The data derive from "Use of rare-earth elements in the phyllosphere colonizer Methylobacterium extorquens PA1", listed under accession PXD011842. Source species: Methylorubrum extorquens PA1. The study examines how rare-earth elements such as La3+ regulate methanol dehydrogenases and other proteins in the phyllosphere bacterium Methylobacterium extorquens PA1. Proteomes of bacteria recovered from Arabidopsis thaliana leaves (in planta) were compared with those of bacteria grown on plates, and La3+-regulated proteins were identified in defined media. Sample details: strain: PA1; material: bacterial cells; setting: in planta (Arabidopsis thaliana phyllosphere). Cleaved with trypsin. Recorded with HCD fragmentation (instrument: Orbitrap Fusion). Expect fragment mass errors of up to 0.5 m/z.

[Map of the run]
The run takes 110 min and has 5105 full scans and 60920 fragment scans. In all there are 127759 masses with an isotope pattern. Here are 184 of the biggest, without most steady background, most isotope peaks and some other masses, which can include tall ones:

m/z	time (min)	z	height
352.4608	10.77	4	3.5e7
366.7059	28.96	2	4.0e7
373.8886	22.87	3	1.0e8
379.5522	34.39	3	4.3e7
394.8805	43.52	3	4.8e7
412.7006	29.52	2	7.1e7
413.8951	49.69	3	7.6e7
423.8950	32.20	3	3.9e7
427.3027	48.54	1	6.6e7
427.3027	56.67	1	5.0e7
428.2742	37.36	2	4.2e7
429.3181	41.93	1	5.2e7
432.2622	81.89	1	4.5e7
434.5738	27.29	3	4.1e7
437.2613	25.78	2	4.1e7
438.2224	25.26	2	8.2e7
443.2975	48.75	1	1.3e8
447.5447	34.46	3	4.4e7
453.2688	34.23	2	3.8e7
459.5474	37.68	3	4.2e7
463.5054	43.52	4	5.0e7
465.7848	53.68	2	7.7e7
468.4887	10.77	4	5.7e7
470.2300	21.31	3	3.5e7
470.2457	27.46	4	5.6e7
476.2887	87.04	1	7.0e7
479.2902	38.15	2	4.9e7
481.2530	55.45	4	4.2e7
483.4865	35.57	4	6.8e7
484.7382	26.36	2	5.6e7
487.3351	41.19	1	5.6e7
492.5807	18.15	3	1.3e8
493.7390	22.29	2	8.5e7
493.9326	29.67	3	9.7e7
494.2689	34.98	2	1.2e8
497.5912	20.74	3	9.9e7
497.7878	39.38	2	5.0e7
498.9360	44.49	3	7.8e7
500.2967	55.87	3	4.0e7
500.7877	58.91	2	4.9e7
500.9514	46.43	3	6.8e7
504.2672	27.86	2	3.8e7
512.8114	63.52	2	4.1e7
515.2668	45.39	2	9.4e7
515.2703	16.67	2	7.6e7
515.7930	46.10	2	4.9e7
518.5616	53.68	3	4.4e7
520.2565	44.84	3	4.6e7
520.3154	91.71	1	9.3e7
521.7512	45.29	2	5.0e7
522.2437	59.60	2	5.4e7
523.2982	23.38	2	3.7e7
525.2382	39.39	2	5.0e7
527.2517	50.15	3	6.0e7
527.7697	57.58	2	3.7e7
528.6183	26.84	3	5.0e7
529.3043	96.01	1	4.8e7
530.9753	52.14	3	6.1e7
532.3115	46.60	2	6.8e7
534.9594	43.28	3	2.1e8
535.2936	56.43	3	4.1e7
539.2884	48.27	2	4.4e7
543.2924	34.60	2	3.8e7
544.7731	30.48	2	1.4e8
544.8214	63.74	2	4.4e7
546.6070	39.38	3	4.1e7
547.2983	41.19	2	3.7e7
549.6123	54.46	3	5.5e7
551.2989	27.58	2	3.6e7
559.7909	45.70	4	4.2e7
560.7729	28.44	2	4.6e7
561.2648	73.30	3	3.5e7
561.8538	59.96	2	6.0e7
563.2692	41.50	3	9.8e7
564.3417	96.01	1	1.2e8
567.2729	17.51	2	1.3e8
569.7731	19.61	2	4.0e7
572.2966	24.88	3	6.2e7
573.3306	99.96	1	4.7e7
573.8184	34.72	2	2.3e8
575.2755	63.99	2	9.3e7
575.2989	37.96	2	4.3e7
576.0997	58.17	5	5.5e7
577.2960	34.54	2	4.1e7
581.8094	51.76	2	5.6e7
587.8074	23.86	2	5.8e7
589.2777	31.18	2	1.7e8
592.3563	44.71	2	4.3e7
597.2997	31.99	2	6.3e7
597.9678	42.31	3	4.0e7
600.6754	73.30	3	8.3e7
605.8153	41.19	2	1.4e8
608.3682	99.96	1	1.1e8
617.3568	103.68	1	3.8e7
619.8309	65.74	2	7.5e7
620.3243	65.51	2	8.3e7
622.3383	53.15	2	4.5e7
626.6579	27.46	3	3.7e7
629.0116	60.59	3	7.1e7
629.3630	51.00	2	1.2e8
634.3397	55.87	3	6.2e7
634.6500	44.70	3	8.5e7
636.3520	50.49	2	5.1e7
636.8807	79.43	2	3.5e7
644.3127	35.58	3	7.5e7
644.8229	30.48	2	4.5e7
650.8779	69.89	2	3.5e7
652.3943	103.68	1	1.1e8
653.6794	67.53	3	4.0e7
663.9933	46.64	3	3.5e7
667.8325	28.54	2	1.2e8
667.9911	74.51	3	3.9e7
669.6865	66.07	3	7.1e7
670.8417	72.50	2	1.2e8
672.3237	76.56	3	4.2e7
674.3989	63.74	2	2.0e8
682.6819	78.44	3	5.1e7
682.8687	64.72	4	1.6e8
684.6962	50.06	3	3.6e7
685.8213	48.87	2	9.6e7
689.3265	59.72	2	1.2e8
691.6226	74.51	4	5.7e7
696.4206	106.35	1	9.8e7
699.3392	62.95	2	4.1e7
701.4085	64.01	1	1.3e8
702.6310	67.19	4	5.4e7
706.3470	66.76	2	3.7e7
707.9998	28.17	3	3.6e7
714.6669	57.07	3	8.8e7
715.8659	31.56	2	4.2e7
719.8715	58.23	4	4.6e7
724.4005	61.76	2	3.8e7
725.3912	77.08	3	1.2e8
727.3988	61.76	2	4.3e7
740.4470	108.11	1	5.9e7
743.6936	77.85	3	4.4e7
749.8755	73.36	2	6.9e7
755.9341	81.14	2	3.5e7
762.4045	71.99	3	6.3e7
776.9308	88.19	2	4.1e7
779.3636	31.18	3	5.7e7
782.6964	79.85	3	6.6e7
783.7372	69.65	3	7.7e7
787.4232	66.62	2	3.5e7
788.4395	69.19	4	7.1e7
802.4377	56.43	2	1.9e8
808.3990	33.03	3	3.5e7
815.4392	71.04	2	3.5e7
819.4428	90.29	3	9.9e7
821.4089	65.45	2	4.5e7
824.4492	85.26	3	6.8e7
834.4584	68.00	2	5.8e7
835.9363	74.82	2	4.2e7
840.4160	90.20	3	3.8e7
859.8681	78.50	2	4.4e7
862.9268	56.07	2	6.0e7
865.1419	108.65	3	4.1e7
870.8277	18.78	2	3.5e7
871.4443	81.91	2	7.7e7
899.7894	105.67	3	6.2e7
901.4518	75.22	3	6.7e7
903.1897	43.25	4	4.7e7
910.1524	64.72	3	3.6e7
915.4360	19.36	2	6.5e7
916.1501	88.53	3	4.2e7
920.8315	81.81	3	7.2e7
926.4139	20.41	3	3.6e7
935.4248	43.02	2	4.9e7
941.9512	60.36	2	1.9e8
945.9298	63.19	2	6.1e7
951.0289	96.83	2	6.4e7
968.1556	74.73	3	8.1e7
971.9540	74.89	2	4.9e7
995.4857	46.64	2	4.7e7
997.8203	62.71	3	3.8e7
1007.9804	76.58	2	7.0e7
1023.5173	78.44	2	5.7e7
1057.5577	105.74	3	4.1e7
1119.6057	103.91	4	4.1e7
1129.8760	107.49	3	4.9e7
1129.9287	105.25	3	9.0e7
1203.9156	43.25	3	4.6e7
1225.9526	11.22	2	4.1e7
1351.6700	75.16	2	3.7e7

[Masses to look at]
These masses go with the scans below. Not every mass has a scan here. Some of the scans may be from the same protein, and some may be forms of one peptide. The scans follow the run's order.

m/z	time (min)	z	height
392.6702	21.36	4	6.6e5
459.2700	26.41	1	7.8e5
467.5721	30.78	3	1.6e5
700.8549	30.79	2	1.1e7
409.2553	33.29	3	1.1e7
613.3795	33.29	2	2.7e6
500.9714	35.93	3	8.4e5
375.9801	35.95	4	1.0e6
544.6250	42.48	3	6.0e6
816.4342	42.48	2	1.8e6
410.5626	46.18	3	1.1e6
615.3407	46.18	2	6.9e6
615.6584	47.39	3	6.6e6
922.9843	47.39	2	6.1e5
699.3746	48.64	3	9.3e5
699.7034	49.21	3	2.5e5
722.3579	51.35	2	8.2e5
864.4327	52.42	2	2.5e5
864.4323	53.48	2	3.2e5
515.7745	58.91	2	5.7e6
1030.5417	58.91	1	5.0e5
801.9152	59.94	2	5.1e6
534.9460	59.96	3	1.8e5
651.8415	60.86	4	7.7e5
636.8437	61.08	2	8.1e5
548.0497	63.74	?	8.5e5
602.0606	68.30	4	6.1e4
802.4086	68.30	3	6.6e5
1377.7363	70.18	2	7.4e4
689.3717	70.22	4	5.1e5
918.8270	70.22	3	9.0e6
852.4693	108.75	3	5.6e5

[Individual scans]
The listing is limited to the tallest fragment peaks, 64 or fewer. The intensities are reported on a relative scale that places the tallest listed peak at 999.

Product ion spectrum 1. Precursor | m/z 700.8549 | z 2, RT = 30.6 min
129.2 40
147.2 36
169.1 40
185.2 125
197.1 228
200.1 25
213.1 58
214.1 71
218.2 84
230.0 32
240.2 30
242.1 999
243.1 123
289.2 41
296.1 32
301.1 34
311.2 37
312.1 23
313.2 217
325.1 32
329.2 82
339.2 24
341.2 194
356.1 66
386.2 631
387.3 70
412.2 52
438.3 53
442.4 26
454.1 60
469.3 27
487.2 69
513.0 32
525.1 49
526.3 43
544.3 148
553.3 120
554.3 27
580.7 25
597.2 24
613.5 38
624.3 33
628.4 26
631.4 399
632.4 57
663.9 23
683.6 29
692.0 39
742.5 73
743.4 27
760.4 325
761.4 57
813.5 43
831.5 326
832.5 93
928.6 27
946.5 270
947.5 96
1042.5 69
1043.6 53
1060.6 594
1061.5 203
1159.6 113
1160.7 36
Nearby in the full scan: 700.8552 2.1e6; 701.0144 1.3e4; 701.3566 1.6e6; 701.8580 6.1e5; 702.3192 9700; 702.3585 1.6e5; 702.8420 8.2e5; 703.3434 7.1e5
What it could be:
  GALVNDAESGTPAAK (very strong, 99%)
From: Probable periplasmic serine endoprotease DegP-like (KEC54_21615, A0AAX3WE33, Methylorubrum extorquens)
Fragment matches: 147.2 -> y1, 200.1 -> y2-H2O, 214.1 -> a3, 218.2 -> y2, 242.1 -> b3, 289.2 -> y3, 313.2 -> a4, 341.2 -> b4, 386.2 -> y4, 387.3 -> y4 isotope, 438.3 -> b5-NH3, 469.3 -> y5-H2O, 487.2 -> y5, 544.3 -> y6, 553.3 -> b6-NH3, 554.3 -> b6-NH3 isotope, 624.3 -> b7-NH3, 631.4 -> y7, 632.4 -> y7 isotope, 692.0 -> prec-H2O++, 760.4 -> y8, 761.4 -> y8 isotope, 813.5 -> y9-H2O, 831.5 -> y9, 832.5 -> y9 isotope, 928.6 -> y10-H2O, 946.5 -> y10, 947.5 -> y10 isotope, 1042.5 -> y11-H2O, 1043.6 -> y11-H2O isotope, 1060.6 -> y11, 1061.5 -> y11 isotope, 1159.6 -> y12, 1160.7 -> y12 isotope

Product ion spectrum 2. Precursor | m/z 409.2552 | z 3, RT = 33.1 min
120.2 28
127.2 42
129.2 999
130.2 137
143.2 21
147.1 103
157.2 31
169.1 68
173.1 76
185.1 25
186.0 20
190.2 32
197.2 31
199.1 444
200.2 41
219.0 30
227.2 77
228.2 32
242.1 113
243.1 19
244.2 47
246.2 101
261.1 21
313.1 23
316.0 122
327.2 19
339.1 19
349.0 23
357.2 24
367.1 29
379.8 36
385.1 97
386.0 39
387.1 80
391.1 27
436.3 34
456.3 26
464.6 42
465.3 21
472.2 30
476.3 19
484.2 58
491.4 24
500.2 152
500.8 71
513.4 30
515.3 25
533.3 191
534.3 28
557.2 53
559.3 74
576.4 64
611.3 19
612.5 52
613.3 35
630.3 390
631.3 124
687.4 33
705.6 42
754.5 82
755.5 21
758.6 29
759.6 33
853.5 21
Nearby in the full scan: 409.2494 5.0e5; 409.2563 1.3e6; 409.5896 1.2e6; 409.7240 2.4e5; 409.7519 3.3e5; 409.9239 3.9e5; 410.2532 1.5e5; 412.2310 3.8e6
What it could be:
  LIAGLKPGTEVK (very strong, 99%)
From: Probable periplasmic serine endoprotease DegP-like (KEC54_21615, A0AAX3WE33, Methylorubrum extorquens)
Fragment matches: 129.2 -> y1-H2O, 147.1 -> y1, 199.1 -> a2, 227.2 -> b2, 246.2 -> y2, 316.0 -> y6++, 357.2 -> y3-H2O, 379.8 -> y7++, 436.3 -> y8++, 476.3 -> y4, 500.2 -> y10++, 515.3 -> y5-H2O, 533.3 -> y5, 534.3 -> y5 isotope, 630.3 -> y6, 631.3 -> y6 isotope, 758.6 -> y7

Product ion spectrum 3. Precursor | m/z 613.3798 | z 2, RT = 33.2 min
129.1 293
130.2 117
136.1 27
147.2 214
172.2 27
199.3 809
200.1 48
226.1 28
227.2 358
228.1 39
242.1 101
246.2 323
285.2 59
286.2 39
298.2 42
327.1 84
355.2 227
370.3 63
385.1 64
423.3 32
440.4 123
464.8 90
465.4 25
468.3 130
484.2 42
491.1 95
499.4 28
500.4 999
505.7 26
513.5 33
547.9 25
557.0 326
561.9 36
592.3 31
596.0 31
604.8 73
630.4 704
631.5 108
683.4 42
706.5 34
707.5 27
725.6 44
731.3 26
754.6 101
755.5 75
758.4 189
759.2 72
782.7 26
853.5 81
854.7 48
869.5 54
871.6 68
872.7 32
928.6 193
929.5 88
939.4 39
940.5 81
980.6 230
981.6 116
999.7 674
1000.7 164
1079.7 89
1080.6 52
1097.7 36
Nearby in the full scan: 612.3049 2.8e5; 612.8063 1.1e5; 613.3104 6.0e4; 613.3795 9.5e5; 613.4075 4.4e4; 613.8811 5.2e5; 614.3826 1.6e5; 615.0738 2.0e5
Same neutral mass as scan 2, in a different charge state and at about the same time. Shared peaks include scan 2's b2, y1, y2, y6, y7 and y10++.
What it could be:
  LIAGLKPGTEVK (very strong, 99%)
From: Probable periplasmic serine endoprotease DegP-like (KEC54_21615, A0AAX3WE33, Methylorubrum extorquens)
Fragment matches: 129.1 -> y1-H2O, 147.2 -> y1, 199.3 -> a2, 227.2 -> b2, 246.2 -> y2, 298.2 -> b3, 355.2 -> b4, 440.4 -> a5, 464.8 -> y9++, 468.3 -> b5, 500.4 -> y10++, 557.0 -> y11++, 630.4 -> y6, 631.5 -> y6 isotope, 758.4 -> y7, 759.2 -> y7 isotope, 853.5 -> y8-H2O, 871.6 -> y8, 872.7 -> y8 isotope, 928.6 -> y9, 929.5 -> y9 isotope, 980.6 -> b10, 999.7 -> y10, 1000.7 -> y10 isotope, 1079.7 -> b11, 1080.6 -> b11 isotope

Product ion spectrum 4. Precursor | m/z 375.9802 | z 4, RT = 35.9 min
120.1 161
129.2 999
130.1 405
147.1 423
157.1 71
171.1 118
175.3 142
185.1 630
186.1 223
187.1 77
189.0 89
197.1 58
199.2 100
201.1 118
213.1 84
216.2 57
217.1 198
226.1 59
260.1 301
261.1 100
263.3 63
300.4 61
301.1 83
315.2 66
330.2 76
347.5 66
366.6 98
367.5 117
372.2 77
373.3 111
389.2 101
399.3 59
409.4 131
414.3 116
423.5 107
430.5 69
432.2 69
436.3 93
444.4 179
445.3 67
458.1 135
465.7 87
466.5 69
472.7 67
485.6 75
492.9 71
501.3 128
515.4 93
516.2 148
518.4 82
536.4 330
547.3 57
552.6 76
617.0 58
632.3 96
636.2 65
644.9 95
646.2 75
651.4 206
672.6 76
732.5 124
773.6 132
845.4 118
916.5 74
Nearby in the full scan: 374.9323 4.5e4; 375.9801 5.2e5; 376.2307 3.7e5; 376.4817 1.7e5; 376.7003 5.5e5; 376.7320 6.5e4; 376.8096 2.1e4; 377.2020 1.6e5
What it could be:
  VIGKDSKTDIALLK (very strong, 99%)
From: Probable periplasmic serine endoprotease DegP-like (KEC54_21615, A0AAX3WE33, Methylorubrum extorquens)
Fragment matches: 129.2 -> y1-H2O, 147.1 -> y1, 185.1 -> a2, 213.1 -> b2, 260.1 -> y2, 373.3 -> y3, 444.4 -> y4, 445.3 -> y4 isotope, 552.6 -> y10++, 644.9 -> y12++, 672.6 -> y6, 773.6 -> y7

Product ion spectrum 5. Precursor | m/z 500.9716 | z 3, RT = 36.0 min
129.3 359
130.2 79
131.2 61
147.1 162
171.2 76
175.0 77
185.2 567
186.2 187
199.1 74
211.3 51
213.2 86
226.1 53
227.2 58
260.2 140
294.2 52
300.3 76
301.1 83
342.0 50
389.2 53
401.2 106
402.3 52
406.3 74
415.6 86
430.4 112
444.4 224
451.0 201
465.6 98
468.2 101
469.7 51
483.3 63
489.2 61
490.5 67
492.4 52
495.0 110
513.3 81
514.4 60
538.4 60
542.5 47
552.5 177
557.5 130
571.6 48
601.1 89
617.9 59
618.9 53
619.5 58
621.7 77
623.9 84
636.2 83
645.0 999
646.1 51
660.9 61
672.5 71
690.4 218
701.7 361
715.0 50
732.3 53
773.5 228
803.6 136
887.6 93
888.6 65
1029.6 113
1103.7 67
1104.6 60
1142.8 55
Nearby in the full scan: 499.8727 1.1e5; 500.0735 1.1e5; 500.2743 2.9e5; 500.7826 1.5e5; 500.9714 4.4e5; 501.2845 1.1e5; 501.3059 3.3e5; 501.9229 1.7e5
The same neutral mass as scan 4, at another charge and at about the same time. The peaks in common include scan 4's b2, y1, y2, y4, y6, y7, y10++ and y12++.
What it could be:
  VIGKDSKTDIALLK (very strong, 99%)
From: Probable periplasmic serine endoprotease DegP-like (KEC54_21615, A0AAX3WE33, Methylorubrum extorquens)
Fragment matches: 129.3 -> y1-H2O, 147.1 -> y1, 185.2 -> a2, 213.2 -> b2, 260.2 -> y2, 415.6 -> b8++, 430.4 -> y12+++, 444.4 -> y4, 468.2 -> y13+++, 513.3 -> b5, 552.5 -> y10++, 557.5 -> y5, 645.0 -> y12++, 672.5 -> y6, 701.7 -> y13++, 773.5 -> y7, 1103.7 -> y10

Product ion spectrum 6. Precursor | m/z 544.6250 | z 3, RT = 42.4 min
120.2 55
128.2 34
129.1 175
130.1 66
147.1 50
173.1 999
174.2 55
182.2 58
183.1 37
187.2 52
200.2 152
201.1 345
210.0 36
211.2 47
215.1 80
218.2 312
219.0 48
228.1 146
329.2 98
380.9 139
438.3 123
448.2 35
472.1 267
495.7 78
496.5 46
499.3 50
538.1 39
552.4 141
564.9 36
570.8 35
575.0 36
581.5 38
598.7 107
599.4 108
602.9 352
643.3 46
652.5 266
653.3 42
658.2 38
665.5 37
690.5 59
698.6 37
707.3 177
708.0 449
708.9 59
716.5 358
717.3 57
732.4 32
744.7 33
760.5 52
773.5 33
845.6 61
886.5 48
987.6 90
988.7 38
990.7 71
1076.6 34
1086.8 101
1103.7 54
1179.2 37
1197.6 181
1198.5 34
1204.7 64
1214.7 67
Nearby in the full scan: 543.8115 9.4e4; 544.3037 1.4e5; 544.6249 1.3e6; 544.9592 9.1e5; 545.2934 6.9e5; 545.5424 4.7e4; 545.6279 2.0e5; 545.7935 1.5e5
What it could be:
  TVQVTLDDGRTLDAK (very strong, 99%)
From: Probable periplasmic serine endoprotease DegP-like (KEC54_21615, A0AAX3WE33, Methylorubrum extorquens)
Fragment matches: 129.1 -> y1-H2O, 147.1 -> y1, 173.1 -> a2, 200.2 -> y2-H2O, 201.1 -> b2, 218.2 -> y2, 329.2 -> b3, 380.9 -> y7++, 438.3 -> y8++, 472.1 -> y13-H2O+++, 495.7 -> y9++, 552.4 -> y10++, 602.9 -> y11++, 652.5 -> y12++, 708.0 -> b13++, 716.5 -> y13++, 760.5 -> y7, 990.7 -> y9, 1103.7 -> y10, 1204.7 -> y11

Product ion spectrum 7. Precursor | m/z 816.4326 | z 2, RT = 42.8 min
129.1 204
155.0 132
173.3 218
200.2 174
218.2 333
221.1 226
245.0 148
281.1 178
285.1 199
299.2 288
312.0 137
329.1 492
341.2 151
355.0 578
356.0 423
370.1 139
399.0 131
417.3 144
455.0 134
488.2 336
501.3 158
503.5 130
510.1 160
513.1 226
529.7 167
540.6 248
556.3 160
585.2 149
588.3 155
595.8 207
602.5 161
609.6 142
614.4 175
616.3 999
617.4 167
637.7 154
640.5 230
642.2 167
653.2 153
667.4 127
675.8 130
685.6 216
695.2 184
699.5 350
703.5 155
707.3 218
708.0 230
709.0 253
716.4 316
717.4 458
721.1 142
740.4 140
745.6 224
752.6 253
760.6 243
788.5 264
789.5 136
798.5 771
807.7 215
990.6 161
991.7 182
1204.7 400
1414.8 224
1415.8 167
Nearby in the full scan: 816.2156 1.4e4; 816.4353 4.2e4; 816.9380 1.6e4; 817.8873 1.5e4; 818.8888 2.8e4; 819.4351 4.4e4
The same neutral mass as scan 6, in a different charge state and at about the same time. The peaks in common include that scan's b3, y2, y9, y11 and y13++.
What it could be:
  TVQVTLDDGRTLDAK (very strong, 99%)
From: Probable periplasmic serine endoprotease DegP-like (KEC54_21615, A0AAX3WE33, Methylorubrum extorquens)
Fragment matches: 129.1 -> y1-H2O, 173.3 -> a2, 200.2 -> y2-H2O, 218.2 -> y2, 329.1 -> b3, 501.3 -> a5, 614.4 -> a6, 703.5 -> y6, 716.4 -> y13++, 740.4 -> b7-NH3, 807.7 -> prec-H2O++, 990.6 -> y9, 1204.7 -> y11, 1414.8 -> b13, 1415.8 -> b13 isotope

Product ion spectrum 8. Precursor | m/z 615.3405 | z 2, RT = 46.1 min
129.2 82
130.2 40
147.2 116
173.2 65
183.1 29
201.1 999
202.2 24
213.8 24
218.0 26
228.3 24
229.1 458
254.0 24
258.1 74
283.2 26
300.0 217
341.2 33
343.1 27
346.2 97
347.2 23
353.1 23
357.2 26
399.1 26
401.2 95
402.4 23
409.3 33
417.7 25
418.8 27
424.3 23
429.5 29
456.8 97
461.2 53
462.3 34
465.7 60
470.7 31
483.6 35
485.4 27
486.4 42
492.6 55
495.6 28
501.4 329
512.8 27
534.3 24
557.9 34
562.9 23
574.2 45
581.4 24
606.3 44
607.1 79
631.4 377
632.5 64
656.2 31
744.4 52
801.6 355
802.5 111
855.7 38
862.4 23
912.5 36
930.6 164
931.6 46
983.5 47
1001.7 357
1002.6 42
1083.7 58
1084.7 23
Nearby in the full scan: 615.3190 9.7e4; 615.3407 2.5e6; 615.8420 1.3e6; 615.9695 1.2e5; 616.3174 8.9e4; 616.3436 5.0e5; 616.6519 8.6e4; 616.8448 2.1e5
What it could be:
  DIAEGLGLDKAK (very strong, 99%)
From: Probable periplasmic serine endoprotease DegP-like (KEC54_21615, A0AAX3WE33, Methylorubrum extorquens)
Fragment matches: 129.2 -> y1-H2O, 147.2 -> y1, 201.1 -> a2, 229.1 -> b2, 300.0 -> b3, 346.2 -> y3, 401.2 -> a4 or y8++, 456.8 -> y9-H2O++, 461.2 -> y4, 486.4 -> b5, 501.4 -> y10++, 581.4 -> b6-H2O, 631.4 -> y6, 632.5 -> y6 isotope, 744.4 -> y7, 801.6 -> y8, 802.5 -> y8 isotope, 912.5 -> y9-H2O, 930.6 -> y9, 931.6 -> y9 isotope, 983.5 -> y10-H2O, 1001.7 -> y10, 1002.6 -> y10 isotope, 1083.7 -> b11, 1084.7 -> b11 isotope

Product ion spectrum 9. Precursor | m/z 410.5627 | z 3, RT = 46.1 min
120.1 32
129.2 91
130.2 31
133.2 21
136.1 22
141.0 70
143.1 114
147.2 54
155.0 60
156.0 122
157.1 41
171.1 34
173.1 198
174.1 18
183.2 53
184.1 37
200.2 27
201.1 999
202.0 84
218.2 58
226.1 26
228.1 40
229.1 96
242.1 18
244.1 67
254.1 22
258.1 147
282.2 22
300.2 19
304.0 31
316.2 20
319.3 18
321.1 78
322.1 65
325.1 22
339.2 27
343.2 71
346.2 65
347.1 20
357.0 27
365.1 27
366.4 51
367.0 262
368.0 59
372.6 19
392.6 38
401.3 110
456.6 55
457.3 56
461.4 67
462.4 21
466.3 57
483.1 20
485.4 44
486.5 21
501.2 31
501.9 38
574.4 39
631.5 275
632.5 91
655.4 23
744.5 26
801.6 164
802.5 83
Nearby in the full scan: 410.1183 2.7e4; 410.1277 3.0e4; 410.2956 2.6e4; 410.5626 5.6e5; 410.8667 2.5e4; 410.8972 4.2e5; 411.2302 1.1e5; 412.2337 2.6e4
Same neutral mass as scan 8, at another charge and at about the same time. The peaks in common include scan 8's b2, b3, y1, y3, y4, y6, y7 and y8.
What it could be:
  DIAEGLGLDKAK (very strong, 99%)
From: Probable periplasmic serine endoprotease DegP-like (KEC54_21615, A0AAX3WE33, Methylorubrum extorquens)
Fragment matches: 129.2 -> y1-H2O, 147.2 -> y1, 201.1 -> a2, 218.2 -> y2, 229.1 -> b2, 282.2 -> b3-H2O, 300.2 -> b3, 346.2 -> y3, 401.3 -> y8++ or a4, 461.4 -> y4, 462.4 -> y4 isotope, 574.4 -> y5, 631.5 -> y6, 632.5 -> y6 isotope, 744.5 -> y7, 801.6 -> y8, 802.5 -> y8 isotope

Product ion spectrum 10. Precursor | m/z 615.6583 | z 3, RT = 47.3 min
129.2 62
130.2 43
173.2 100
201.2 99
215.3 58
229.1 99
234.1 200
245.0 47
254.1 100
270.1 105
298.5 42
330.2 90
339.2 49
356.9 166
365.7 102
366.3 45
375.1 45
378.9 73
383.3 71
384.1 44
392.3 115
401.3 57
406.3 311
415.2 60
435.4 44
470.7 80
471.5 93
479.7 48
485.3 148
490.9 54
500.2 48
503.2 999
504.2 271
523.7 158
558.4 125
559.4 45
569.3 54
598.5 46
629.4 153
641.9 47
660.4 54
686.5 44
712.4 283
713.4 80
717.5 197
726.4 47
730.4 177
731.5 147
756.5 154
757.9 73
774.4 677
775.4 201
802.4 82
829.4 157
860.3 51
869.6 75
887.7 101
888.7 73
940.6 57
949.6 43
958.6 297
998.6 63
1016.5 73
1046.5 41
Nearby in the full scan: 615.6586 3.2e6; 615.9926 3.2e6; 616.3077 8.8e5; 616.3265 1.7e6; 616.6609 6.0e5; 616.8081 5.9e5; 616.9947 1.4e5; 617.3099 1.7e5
What it could be:
  GGKSEVATVELGTLPGDSK (very strong, 99%)
From: Probable periplasmic serine endoprotease DegP-like (KEC54_21615, A0AAX3WE33, Methylorubrum extorquens)
Fragment matches: 129.2 -> y1-H2O, 215.3 -> a3, 234.1 -> y2, 330.2 -> b4, 365.7 -> b8++, 406.3 -> y4, 485.3 -> y5-H2O, 503.2 -> y5, 504.2 -> y5 isotope, 558.4 -> b6 or y11++, 629.4 -> b7, 712.4 -> b8-H2O, 717.5 -> y7, 730.4 -> b8, 756.5 -> y8-H2O, 774.4 -> y8, 775.4 -> y8 isotope, 829.4 -> b9, 869.6 -> y9-H2O, 887.7 -> y9, 888.7 -> y9 isotope, 940.6 -> b10-H2O, 958.6 -> b10, 998.6 -> y10-H2O, 1016.5 -> y10

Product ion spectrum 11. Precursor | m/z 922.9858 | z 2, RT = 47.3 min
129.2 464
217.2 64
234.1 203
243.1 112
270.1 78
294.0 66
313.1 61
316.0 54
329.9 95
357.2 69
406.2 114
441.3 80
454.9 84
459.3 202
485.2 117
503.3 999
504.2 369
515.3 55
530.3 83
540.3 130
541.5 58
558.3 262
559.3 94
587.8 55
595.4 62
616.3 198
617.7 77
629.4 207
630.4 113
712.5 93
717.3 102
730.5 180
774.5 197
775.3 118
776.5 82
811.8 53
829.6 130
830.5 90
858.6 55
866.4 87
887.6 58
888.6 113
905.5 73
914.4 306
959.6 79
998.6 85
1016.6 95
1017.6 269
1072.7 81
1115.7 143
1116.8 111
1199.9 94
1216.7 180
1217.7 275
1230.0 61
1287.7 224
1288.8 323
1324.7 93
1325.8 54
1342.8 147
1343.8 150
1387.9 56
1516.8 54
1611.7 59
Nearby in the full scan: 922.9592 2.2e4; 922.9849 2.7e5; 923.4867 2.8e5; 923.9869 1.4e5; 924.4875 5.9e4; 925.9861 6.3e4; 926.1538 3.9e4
Same neutral mass as scan 10, at another charge and at about the same time. Shared peaks include scan 10's b9, y2, y4, y5, y7, y8, y9 and y10.
What it could be:
  GGKSEVATVELGTLPGDSK (very strong, 99%)
From: Probable periplasmic serine endoprotease DegP-like (KEC54_21615, A0AAX3WE33, Methylorubrum extorquens)
Fragment matches: 129.2 -> y1-H2O, 217.2 -> y2-NH3, 234.1 -> y2, 243.1 -> b3, 313.1 -> b4-NH3, 406.2 -> y4, 441.3 -> b5-H2O, 459.3 -> b5, 485.2 -> y5-H2O, 503.3 -> y5, 504.2 -> y5 isotope, 530.3 -> a6, 540.3 -> b6-H2O, 541.5 -> b6-H2O isotope, 558.3 -> b6, 559.3 -> b6 isotope, 616.3 -> y6, 629.4 -> b7, 630.4 -> b7 isotope, 712.5 -> b8-H2O, 717.3 -> y7, 730.5 -> b8, 774.5 -> y8, 775.3 -> y8 isotope, 829.6 -> b9, 830.5 -> b9 isotope, 887.6 -> y9, 914.4 -> prec-H2O++, 998.6 -> y10-H2O, 1016.6 -> y10, 1115.7 -> y11, 1116.8 -> y11 isotope, 1216.7 -> y12, 1287.7 -> y13, 1324.7 -> b14-H2O, 1342.8 -> b14, 1343.8 -> b14 isotope, 1611.7 -> b17

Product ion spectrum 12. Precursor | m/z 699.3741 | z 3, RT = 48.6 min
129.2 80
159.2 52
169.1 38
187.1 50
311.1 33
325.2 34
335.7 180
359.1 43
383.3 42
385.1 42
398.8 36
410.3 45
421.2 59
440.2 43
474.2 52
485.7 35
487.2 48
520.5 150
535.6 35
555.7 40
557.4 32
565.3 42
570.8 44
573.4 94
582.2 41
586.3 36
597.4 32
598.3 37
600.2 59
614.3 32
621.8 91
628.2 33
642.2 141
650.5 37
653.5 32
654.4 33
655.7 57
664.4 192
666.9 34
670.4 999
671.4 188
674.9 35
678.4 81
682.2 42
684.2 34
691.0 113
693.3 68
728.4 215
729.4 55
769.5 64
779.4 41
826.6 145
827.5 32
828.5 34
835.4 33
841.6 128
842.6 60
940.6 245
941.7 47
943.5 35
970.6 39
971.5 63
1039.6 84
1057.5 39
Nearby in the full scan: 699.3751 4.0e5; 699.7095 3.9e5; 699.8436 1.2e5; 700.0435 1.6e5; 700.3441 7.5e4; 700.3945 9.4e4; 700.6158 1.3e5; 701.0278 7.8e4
What it could be:
  AGLKSGDVIESVNGVPVNNAR (very strong, 99%)
From: Probable periplasmic serine endoprotease DegP-like (KEC54_21615, A0AAX3WE33, Methylorubrum extorquens)
Fragment matches: 129.2 -> b2, 335.7 -> y6++, 474.2 -> y4, 520.5 -> y10++ or b11-H2O++, 573.4 -> y5, 664.4 -> b14++, 670.4 -> y6, 671.4 -> y6 isotope, 728.4 -> b8, 729.4 -> b8 isotope, 769.5 -> y7, 826.6 -> y8, 827.5 -> y8 isotope, 841.6 -> b9, 842.6 -> b9 isotope, 940.6 -> y9, 941.7 -> y9 isotope, 970.6 -> b10, 1039.6 -> y10, 1057.5 -> b11

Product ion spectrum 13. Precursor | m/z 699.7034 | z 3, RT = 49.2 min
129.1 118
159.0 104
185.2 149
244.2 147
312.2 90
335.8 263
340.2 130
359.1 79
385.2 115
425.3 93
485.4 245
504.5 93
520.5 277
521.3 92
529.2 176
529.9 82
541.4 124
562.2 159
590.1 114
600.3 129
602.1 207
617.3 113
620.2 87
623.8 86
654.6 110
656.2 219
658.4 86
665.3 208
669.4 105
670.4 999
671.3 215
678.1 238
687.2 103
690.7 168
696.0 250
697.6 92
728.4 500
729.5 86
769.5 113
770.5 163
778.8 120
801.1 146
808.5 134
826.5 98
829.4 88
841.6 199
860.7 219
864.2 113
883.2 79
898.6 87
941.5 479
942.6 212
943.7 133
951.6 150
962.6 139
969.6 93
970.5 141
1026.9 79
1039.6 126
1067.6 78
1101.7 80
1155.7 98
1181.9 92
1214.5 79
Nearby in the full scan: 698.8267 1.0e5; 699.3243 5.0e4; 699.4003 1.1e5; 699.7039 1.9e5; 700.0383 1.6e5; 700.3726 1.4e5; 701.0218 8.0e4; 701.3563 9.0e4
Compared with scan 12, this peptide measures about 0.99 Da heavier. Recurring here: that scan's b2, b8, b9, y6, y6++, y7 and y8.
What it could be:
  AGLKSGDVIESVN[+0.9840]GVPVNNAR (very strong, 98%)
From: Probable periplasmic serine endoprotease DegP-like (KEC54_21615, A0AAX3WE33, Methylorubrum extorquens)
Fragment matches: 129.1 -> b2, 335.8 -> y6++, 385.2 -> y7++, 670.4 -> y6, 671.3 -> y6 isotope, 728.4 -> b8, 729.5 -> b8 isotope, 769.5 -> y7, 808.5 -> y8-H2O, 826.5 -> y8, 841.6 -> b9, 860.7 -> b18-H2O++, 941.5 -> y9, 942.6 -> y9 isotope

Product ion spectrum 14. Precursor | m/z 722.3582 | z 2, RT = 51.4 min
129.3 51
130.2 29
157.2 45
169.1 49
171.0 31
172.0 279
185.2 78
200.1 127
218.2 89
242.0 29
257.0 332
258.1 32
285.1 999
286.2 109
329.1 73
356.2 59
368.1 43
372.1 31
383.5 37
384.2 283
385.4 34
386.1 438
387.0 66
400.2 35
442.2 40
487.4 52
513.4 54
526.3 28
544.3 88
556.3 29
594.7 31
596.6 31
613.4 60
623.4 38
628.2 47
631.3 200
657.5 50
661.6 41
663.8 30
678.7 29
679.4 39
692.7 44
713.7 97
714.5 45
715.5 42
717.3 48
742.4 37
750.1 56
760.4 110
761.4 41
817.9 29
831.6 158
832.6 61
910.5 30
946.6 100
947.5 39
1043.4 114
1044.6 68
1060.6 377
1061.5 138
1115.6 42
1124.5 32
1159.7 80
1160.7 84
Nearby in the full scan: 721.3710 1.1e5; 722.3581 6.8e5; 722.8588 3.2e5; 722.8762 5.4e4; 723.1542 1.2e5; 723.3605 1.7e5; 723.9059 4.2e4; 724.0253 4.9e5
Relative to scan 1, the neutral mass is about 43.01 Da heavier. Recurring here: scan 1's y5, y6, y7, y8, y9, y10, y11 and y12. Moved by the same mass: scan 1's b3 to 285.1, b4 to 384.2.
What it could be:
  [+43.0058]-GALVNDAESGTPAAK (strong, 90%)
From: Probable periplasmic serine endoprotease DegP-like (KEC54_21615, A0AAX3WE33, Methylorubrum extorquens)
Fragment matches: 172.0 -> b2, 200.1 -> y2-H2O, 218.2 -> y2, 257.0 -> a3, 285.1 -> b3, 356.2 -> a4, 384.2 -> b4, 385.4 -> b4 isotope, 386.1 -> y4, 387.0 -> y4 isotope, 487.4 -> y5, 526.3 -> y6-H2O, 544.3 -> y6, 631.3 -> y7, 713.7 -> prec-H2O++, 742.4 -> y8-H2O, 760.4 -> y8, 761.4 -> y8 isotope, 831.6 -> y9, 832.6 -> y9 isotope, 946.6 -> y10, 947.5 -> y10 isotope, 1043.4 -> y11-NH3, 1060.6 -> y11, 1061.5 -> y11 isotope, 1159.7 -> y12

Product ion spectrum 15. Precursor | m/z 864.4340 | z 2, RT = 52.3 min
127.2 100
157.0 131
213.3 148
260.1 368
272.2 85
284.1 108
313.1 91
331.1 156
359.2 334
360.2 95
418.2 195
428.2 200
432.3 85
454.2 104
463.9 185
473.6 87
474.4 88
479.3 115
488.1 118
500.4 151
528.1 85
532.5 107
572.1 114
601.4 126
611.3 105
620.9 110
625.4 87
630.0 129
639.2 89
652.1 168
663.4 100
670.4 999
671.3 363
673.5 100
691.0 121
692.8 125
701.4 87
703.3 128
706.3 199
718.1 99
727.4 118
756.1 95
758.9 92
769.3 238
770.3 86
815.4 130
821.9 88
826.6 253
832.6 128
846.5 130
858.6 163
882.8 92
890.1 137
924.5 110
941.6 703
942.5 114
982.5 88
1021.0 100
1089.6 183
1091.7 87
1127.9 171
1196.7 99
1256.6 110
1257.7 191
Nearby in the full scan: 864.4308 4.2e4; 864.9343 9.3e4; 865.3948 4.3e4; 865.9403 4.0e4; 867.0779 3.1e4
Relative to scan 13, this peptide measures about 369.23 Da lighter. The peaks in common include scan 13's y6, y8 and y9. Shifted by that mass: scan 13's b8 to 359.2 (b4 here).
What it could be:
  SGDVIESVN[+0.9840]GVPVNNAR (very strong, 98%)
From: Probable periplasmic serine endoprotease DegP-like (KEC54_21615, A0AAX3WE33, Methylorubrum extorquens)
Fragment matches: 127.2 -> b2-H2O, 260.1 -> b3, 331.1 -> a4, 359.2 -> b4, 454.2 -> b5-H2O, 474.4 -> y4, 601.4 -> b6, 670.4 -> y6, 671.3 -> y6 isotope, 769.3 -> y7 or b8-H2O, 826.6 -> y8, 924.5 -> y9-NH3, 941.6 -> y9, 942.5 -> y9 isotope, 1256.6 -> y12

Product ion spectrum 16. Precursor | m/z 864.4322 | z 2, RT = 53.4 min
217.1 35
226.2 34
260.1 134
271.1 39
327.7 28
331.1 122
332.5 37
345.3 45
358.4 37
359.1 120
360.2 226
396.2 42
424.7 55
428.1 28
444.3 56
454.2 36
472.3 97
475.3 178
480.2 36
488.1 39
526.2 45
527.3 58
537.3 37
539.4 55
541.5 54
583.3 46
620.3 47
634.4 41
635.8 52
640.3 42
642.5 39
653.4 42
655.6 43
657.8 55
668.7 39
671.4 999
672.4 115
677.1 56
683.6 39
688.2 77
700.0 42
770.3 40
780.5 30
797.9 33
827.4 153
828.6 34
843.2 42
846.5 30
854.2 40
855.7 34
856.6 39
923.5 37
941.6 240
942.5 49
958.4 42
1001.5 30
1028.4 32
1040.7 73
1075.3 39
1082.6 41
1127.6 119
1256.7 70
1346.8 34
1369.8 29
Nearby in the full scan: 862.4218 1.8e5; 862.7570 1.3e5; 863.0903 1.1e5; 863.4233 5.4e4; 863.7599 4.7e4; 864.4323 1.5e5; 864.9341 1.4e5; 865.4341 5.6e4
Same precursor as scan 15. A modification may sit on another residue here, which would move the fragments between the two sites. The peaks in common include that scan's b3, b4, y9 and y12.
What it could be:
  SGDVIESVNGVPVN[+0.9840]NAR (strong, 95%)
From: Probable periplasmic serine endoprotease DegP-like (KEC54_21615, A0AAX3WE33, Methylorubrum extorquens)
Fragment matches: 260.1 -> b3, 331.1 -> a4, 359.1 -> b4, 360.2 -> y3, 444.3 -> a5, 454.2 -> b5-H2O, 472.3 -> b5, 475.3 -> y4, 583.3 -> b6-H2O, 653.4 -> y6-H2O, 671.4 -> y6, 672.4 -> y6 isotope, 688.2 -> b7, 827.4 -> y8, 923.5 -> y9-H2O, 941.6 -> y9, 942.5 -> y9 isotope, 958.4 -> b10, 1127.6 -> y11, 1256.7 -> y12, 1369.8 -> y13

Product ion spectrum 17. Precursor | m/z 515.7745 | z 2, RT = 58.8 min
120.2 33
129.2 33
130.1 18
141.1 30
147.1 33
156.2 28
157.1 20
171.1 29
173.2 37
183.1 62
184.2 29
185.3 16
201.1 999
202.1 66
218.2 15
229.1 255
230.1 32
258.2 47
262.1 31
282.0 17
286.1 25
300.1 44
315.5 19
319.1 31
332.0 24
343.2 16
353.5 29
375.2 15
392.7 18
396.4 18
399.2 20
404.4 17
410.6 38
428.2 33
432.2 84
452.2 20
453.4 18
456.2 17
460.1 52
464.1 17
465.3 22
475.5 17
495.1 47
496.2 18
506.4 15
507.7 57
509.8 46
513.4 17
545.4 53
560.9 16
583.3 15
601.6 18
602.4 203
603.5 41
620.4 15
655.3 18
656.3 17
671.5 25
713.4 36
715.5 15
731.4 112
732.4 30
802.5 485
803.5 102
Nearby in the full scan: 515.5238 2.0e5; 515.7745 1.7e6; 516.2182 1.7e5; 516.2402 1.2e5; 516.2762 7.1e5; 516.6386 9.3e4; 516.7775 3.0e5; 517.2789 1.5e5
Against scan 9, the neutral mass is about 199.13 Da lighter. Recurring here: that scan's b2, b3 and y1. Moved by the same mass: scan 9's y4 to 262.1 (y2 here), y6 to 432.2 (y4 here), y7 to 545.4 (y5 here), y8 to 602.4 (y6 here).
What it could be:
  DIAEGLGLDK (very strong, 99%)
From: Probable periplasmic serine endoprotease DegP-like (KEC54_21615, A0AAX3WE33, Methylorubrum extorquens)
Fragment matches: 129.2 -> y1-H2O, 147.1 -> y1, 201.1 -> a2, 229.1 -> b2, 262.1 -> y2, 300.1 -> b3, 432.2 -> y4, 545.4 -> y5, 602.4 -> y6, 603.5 -> y6 isotope, 713.4 -> y7-H2O, 731.4 -> y7, 732.4 -> y7 isotope, 802.5 -> y8, 803.5 -> y8 isotope

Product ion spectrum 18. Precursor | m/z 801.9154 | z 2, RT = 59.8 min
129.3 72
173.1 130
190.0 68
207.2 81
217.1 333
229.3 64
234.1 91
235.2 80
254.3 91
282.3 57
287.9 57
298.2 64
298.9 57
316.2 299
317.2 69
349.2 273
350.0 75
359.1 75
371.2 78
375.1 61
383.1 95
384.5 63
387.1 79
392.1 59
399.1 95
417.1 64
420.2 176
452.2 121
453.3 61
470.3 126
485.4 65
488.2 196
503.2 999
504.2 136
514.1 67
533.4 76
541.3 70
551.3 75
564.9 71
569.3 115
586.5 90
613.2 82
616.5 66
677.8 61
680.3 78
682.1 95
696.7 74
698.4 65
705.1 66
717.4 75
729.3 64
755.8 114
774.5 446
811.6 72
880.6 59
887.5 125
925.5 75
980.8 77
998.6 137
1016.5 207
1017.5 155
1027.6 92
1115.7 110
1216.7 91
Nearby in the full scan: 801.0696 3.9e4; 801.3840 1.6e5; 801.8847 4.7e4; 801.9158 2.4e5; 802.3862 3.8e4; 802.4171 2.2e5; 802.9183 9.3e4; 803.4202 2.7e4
Against scan 10, this peptide measures about 242.14 Da lighter. The peaks in common include that scan's y2, y5, y7, y8, y9 and y10. Moved by the same mass: that scan's b7 to 387.1 (b4 here), b8 to 488.2 (b5 here).
What it could be:
  SEVATVELGTLPGDSK (very strong, 99%)
From: Probable periplasmic serine endoprotease DegP-like (KEC54_21615, A0AAX3WE33, Methylorubrum extorquens)
Fragment matches: 217.1 -> b2, 234.1 -> y2, 298.2 -> b3-H2O, 316.2 -> b3, 349.2 -> y3, 350.0 -> y3 isotope, 359.1 -> a4, 387.1 -> b4, 470.3 -> b5-H2O, 485.4 -> y5-H2O, 488.2 -> b5, 503.2 -> y5, 504.2 -> y5 isotope, 569.3 -> b6-H2O, 616.5 -> y6, 698.4 -> b7-H2O, 717.4 -> y7, 774.5 -> y8, 811.6 -> b8-H2O, 887.5 -> y9, 998.6 -> y10-H2O, 1016.5 -> y10, 1017.5 -> y10 isotope, 1115.7 -> y11, 1216.7 -> y12

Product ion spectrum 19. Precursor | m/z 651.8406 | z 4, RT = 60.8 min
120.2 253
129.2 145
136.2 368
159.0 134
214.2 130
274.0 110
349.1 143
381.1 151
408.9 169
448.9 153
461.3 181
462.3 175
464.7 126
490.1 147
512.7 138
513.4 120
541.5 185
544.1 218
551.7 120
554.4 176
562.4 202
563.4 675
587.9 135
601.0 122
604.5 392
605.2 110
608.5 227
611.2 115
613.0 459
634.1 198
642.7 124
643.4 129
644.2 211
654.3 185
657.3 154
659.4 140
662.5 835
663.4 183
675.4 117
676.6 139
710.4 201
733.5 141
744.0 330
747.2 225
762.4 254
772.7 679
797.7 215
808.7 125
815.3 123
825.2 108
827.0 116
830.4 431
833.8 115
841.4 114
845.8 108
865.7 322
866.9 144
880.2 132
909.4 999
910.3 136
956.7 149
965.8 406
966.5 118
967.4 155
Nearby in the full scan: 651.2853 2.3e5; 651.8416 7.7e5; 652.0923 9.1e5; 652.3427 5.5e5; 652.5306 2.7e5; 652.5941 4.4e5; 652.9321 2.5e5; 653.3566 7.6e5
What it could be:
  GGVGSGFIISADGYVVTNNHVVDKAK (very strong, 99%)
From: Probable periplasmic serine endoprotease DegP-like (KEC54_21615, A0AAX3WE33, Methylorubrum extorquens)
Fragment matches: 120.2 -> F immonium, 129.2 -> y1-H2O, 136.2 -> Y immonium, 214.2 -> b3, 461.3 -> y4, 562.4 -> b7, 563.4 -> y10++, 613.0 -> y11++, 657.3 -> b8-H2O, 659.4 -> y6, 662.5 -> y12++, 675.4 -> b8, 744.0 -> y13++, 772.7 -> y14++, 830.4 -> y15++, 865.7 -> y16++, 909.4 -> y17++, 965.8 -> y18++

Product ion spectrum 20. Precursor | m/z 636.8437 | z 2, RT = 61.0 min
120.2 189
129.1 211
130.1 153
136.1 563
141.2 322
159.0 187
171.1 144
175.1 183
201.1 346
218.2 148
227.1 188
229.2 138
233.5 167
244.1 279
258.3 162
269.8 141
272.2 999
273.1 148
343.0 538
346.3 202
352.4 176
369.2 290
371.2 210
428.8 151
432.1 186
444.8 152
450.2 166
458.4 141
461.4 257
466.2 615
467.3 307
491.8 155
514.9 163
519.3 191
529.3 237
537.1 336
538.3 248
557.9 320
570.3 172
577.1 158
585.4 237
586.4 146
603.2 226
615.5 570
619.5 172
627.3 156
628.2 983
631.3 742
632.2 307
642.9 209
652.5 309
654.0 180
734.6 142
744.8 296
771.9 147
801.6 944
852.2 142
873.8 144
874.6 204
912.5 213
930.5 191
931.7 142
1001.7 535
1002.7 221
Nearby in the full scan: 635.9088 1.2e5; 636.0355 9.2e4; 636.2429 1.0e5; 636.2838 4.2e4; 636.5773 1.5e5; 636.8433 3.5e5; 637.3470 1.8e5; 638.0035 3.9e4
Compared with scan 8, this peptide measures about 43.01 Da heavier. The peaks in common include that scan's y3, y4, y6, y8, y9 and y10. Shifted by that mass: scan 8's b2 to 272.2, b3 to 343.0, b5 to 529.3.
What it could be:
  [+43.0058]-DIAEGLGLDKAK (strong, 90%)
From: Probable periplasmic serine endoprotease DegP-like (KEC54_21615, A0AAX3WE33, Methylorubrum extorquens)
Fragment matches: 129.1 -> y1-H2O, 159.0 -> b1, 218.2 -> y2, 244.1 -> a2, 272.2 -> b2, 343.0 -> b3, 346.3 -> y3, 461.4 -> y4, 466.2 -> y9++, 529.3 -> b5, 557.9 -> y11++, 628.2 -> prec-H2O++, 631.3 -> y6, 632.2 -> y6 isotope, 801.6 -> y8, 930.5 -> y9, 931.7 -> y9 isotope, 1001.7 -> y10, 1002.7 -> y10 isotope

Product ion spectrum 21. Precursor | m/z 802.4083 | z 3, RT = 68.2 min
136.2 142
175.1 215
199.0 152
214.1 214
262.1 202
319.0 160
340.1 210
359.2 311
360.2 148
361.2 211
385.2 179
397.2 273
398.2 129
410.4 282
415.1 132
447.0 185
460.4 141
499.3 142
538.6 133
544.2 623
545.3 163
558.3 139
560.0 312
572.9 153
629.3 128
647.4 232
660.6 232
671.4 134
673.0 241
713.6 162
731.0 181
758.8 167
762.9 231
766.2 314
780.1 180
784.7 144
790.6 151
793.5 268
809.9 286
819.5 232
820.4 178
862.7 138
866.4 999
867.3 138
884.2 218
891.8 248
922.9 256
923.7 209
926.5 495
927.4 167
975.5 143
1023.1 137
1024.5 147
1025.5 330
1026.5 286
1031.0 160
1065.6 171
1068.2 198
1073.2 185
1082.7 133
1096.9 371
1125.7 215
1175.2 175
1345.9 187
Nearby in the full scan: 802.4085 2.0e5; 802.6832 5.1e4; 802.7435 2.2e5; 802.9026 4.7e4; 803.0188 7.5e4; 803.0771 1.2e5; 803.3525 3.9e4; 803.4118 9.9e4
Compared with scan 19, this peptide measures about 199.13 Da lighter. The peaks in common include that scan's b3. Moved by the same mass, divided by the ion's charge: scan 19's y4 to 262.1 (y2 here), y6 to 460.4 (y4 here), y14++ to 673.0 (y12++ here), y16++ to 766.2 (y14++ here), y17++ to 809.9 (y15++ here).
What it could be:
  GGVGSGFIISADGYVVTNNHVVDK (very strong, 99%)
From: Probable periplasmic serine endoprotease DegP-like (KEC54_21615, A0AAX3WE33, Methylorubrum extorquens)
Fragment matches: 136.2 -> Y immonium, 214.1 -> b3, 262.1 -> y2, 340.1 -> b5-H2O, 361.2 -> y3, 397.2 -> b6-H2O, 415.1 -> b6, 460.4 -> y4, 544.2 -> b7-H2O, 545.3 -> b7-H2O isotope, 560.0 -> b13++, 647.4 -> a8, 673.0 -> y12++, 766.2 -> y14++, 809.9 -> y15++, 866.4 -> y16++, 922.9 -> y17++, 926.5 -> y8, 927.4 -> y8 isotope, 1023.1 -> b21++, 1024.5 -> y19++, 1025.5 -> y9, 1068.2 -> y20++, 1096.9 -> y21++

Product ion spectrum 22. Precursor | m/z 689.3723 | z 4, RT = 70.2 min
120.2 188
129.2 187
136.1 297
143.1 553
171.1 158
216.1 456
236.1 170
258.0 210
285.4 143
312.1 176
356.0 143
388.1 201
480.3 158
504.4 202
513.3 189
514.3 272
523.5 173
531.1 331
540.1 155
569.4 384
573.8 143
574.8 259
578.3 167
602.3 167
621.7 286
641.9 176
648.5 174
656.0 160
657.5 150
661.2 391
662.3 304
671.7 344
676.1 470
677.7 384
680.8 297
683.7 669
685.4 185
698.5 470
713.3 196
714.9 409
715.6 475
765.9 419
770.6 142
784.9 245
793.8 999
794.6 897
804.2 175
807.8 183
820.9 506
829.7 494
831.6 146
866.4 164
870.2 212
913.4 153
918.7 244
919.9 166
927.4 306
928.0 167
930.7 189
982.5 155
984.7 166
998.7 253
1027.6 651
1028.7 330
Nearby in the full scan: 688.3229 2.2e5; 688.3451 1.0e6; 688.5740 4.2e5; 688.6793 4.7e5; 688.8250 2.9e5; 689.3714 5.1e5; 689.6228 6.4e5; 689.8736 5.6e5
What it could be:
  GISQGDVILDVAGTSVSKPSEVQAQIR (very strong, 99%)
From: Probable periplasmic serine endoprotease DegP-like (KEC54_21615, A0AAX3WE33, Methylorubrum extorquens)
Fragment matches: 143.1 -> a2, 171.1 -> b2, 258.0 -> b3, 514.3 -> y9++, 698.5 -> b15-H2O++, 714.9 -> y13++, 765.9 -> y14++, 770.6 -> b8, 793.8 -> y15++, 829.7 -> y16++, 866.4 -> b9-NH3, 913.4 -> b19++ or y8-NH3, 930.7 -> y8, 998.7 -> b10, 1027.6 -> y9, 1028.7 -> y9 isotope

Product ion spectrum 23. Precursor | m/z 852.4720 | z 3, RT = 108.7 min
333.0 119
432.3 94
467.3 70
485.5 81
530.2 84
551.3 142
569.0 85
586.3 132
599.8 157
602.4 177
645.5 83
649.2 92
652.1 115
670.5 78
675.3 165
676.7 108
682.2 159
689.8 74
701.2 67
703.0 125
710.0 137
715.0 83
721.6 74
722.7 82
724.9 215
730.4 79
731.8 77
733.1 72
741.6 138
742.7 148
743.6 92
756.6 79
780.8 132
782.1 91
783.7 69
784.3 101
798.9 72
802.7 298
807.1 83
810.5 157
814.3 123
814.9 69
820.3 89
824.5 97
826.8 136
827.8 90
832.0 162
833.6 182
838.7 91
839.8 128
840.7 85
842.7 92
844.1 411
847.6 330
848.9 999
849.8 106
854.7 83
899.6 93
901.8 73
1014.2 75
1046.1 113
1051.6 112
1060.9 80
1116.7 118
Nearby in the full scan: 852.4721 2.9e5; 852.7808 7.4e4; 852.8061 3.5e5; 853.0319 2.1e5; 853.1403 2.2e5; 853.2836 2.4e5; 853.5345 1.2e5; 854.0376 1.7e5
What it could be:
  VGDWVLAIGNPFGLGGTVTVGIVSAR (strong, 90%)
From: Probable periplasmic serine endoprotease DegP-like (KEC54_21615, A0AAX3WE33, Methylorubrum extorquens)
Fragment matches: 432.3 -> y4, 602.4 -> y6, 670.5 -> b6, 741.6 -> b7, 802.7 -> y8, 854.7 -> b8, 901.8 -> y9, 1116.7 -> y12

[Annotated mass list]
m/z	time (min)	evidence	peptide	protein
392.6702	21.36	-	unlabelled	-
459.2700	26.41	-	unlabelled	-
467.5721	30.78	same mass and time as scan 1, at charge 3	GALVNDAESGTPAAK	Probable periplasmic serine endoprotease DegP-like (A0AAX3WE33)
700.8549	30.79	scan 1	GALVNDAESGTPAAK	Probable periplasmic serine endoprotease DegP-like (A0AAX3WE33)
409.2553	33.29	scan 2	LIAGLKPGTEVK	Probable periplasmic serine endoprotease DegP-like (A0AAX3WE33)
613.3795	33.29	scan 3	LIAGLKPGTEVK	Probable periplasmic serine endoprotease DegP-like (A0AAX3WE33)
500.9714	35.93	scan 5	VIGKDSKTDIALLK	Probable periplasmic serine endoprotease DegP-like (A0AAX3WE33)
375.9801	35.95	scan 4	VIGKDSKTDIALLK	Probable periplasmic serine endoprotease DegP-like (A0AAX3WE33)
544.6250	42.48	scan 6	TVQVTLDDGRTLDAK	Probable periplasmic serine endoprotease DegP-like (A0AAX3WE33)
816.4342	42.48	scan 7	TVQVTLDDGRTLDAK	Probable periplasmic serine endoprotease DegP-like (A0AAX3WE33)
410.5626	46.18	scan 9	DIAEGLGLDKAK	Probable periplasmic serine endoprotease DegP-like (A0AAX3WE33)
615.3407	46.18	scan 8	DIAEGLGLDKAK	Probable periplasmic serine endoprotease DegP-like (A0AAX3WE33)
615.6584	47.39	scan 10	GGKSEVATVELGTLPGDSK	Probable periplasmic serine endoprotease DegP-like (A0AAX3WE33)
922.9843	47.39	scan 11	GGKSEVATVELGTLPGDSK	Probable periplasmic serine endoprotease DegP-like (A0AAX3WE33)
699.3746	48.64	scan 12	AGLKSGDVIESVNGVPVNNAR	Probable periplasmic serine endoprotease DegP-like (A0AAX3WE33)
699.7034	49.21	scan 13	AGLKSGDVIESVN[+0.9840]GVPVNNAR	Probable periplasmic serine endoprotease DegP-like (A0AAX3WE33)
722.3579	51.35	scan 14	[+43.0058]-GALVNDAESGTPAAK	Probable periplasmic serine endoprotease DegP-like (A0AAX3WE33)
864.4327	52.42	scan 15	SGDVIESVN[+0.9840]GVPVNNAR	Probable periplasmic serine endoprotease DegP-like (A0AAX3WE33)
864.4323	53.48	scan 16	SGDVIESVNGVPVN[+0.9840]NAR	Probable periplasmic serine endoprotease DegP-like (A0AAX3WE33)
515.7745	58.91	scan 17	DIAEGLGLDK	Probable periplasmic serine endoprotease DegP-like (A0AAX3WE33)
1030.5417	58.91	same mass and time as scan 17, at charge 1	DIAEGLGLDK	Probable periplasmic serine endoprotease DegP-like (A0AAX3WE33)
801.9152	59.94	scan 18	SEVATVELGTLPGDSK	Probable periplasmic serine endoprotease DegP-like (A0AAX3WE33)
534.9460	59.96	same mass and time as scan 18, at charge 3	SEVATVELGTLPGDSK	Probable periplasmic serine endoprotease DegP-like (A0AAX3WE33)
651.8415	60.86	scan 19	GGVGSGFIISADGYVVTNNHVVDKAK	Probable periplasmic serine endoprotease DegP-like (A0AAX3WE33)
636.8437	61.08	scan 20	[+43.0058]-DIAEGLGLDKAK	Probable periplasmic serine endoprotease DegP-like (A0AAX3WE33)
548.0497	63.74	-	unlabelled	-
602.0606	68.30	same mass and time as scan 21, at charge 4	GGVGSGFIISADGYVVTNNHVVDK	Probable periplasmic serine endoprotease DegP-like (A0AAX3WE33)
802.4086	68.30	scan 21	GGVGSGFIISADGYVVTNNHVVDK	Probable periplasmic serine endoprotease DegP-like (A0AAX3WE33)
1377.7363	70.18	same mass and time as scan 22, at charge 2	GISQGDVILDVAGTSVSKPSEVQAQIR	Probable periplasmic serine endoprotease DegP-like (A0AAX3WE33)
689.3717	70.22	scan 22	GISQGDVILDVAGTSVSKPSEVQAQIR	Probable periplasmic serine endoprotease DegP-like (A0AAX3WE33)
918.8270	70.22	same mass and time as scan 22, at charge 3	GISQGDVILDVAGTSVSKPSEVQAQIR	Probable periplasmic serine endoprotease DegP-like (A0AAX3WE33)
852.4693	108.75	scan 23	VGDWVLAIGNPFGLGGTVTVGIVSAR	Probable periplasmic serine endoprotease DegP-like (A0AAX3WE33)

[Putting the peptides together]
- Scans 1, 2, 3, 4, 5, 6, 7, 8, 9, 10, 11, 12, 13, 14, 15, 16, 17, 18, 19, 20, 21, 22 and 23: 14 peptides of Probable periplasmic serine endoprotease DegP-like (KEC54_21615, A0AAX3WE33, Methylorubrum extorquens). These scans cover residues 117-171, 190-215, 304-351, 356-367, 373-391 and 438-464 of its 496 residues.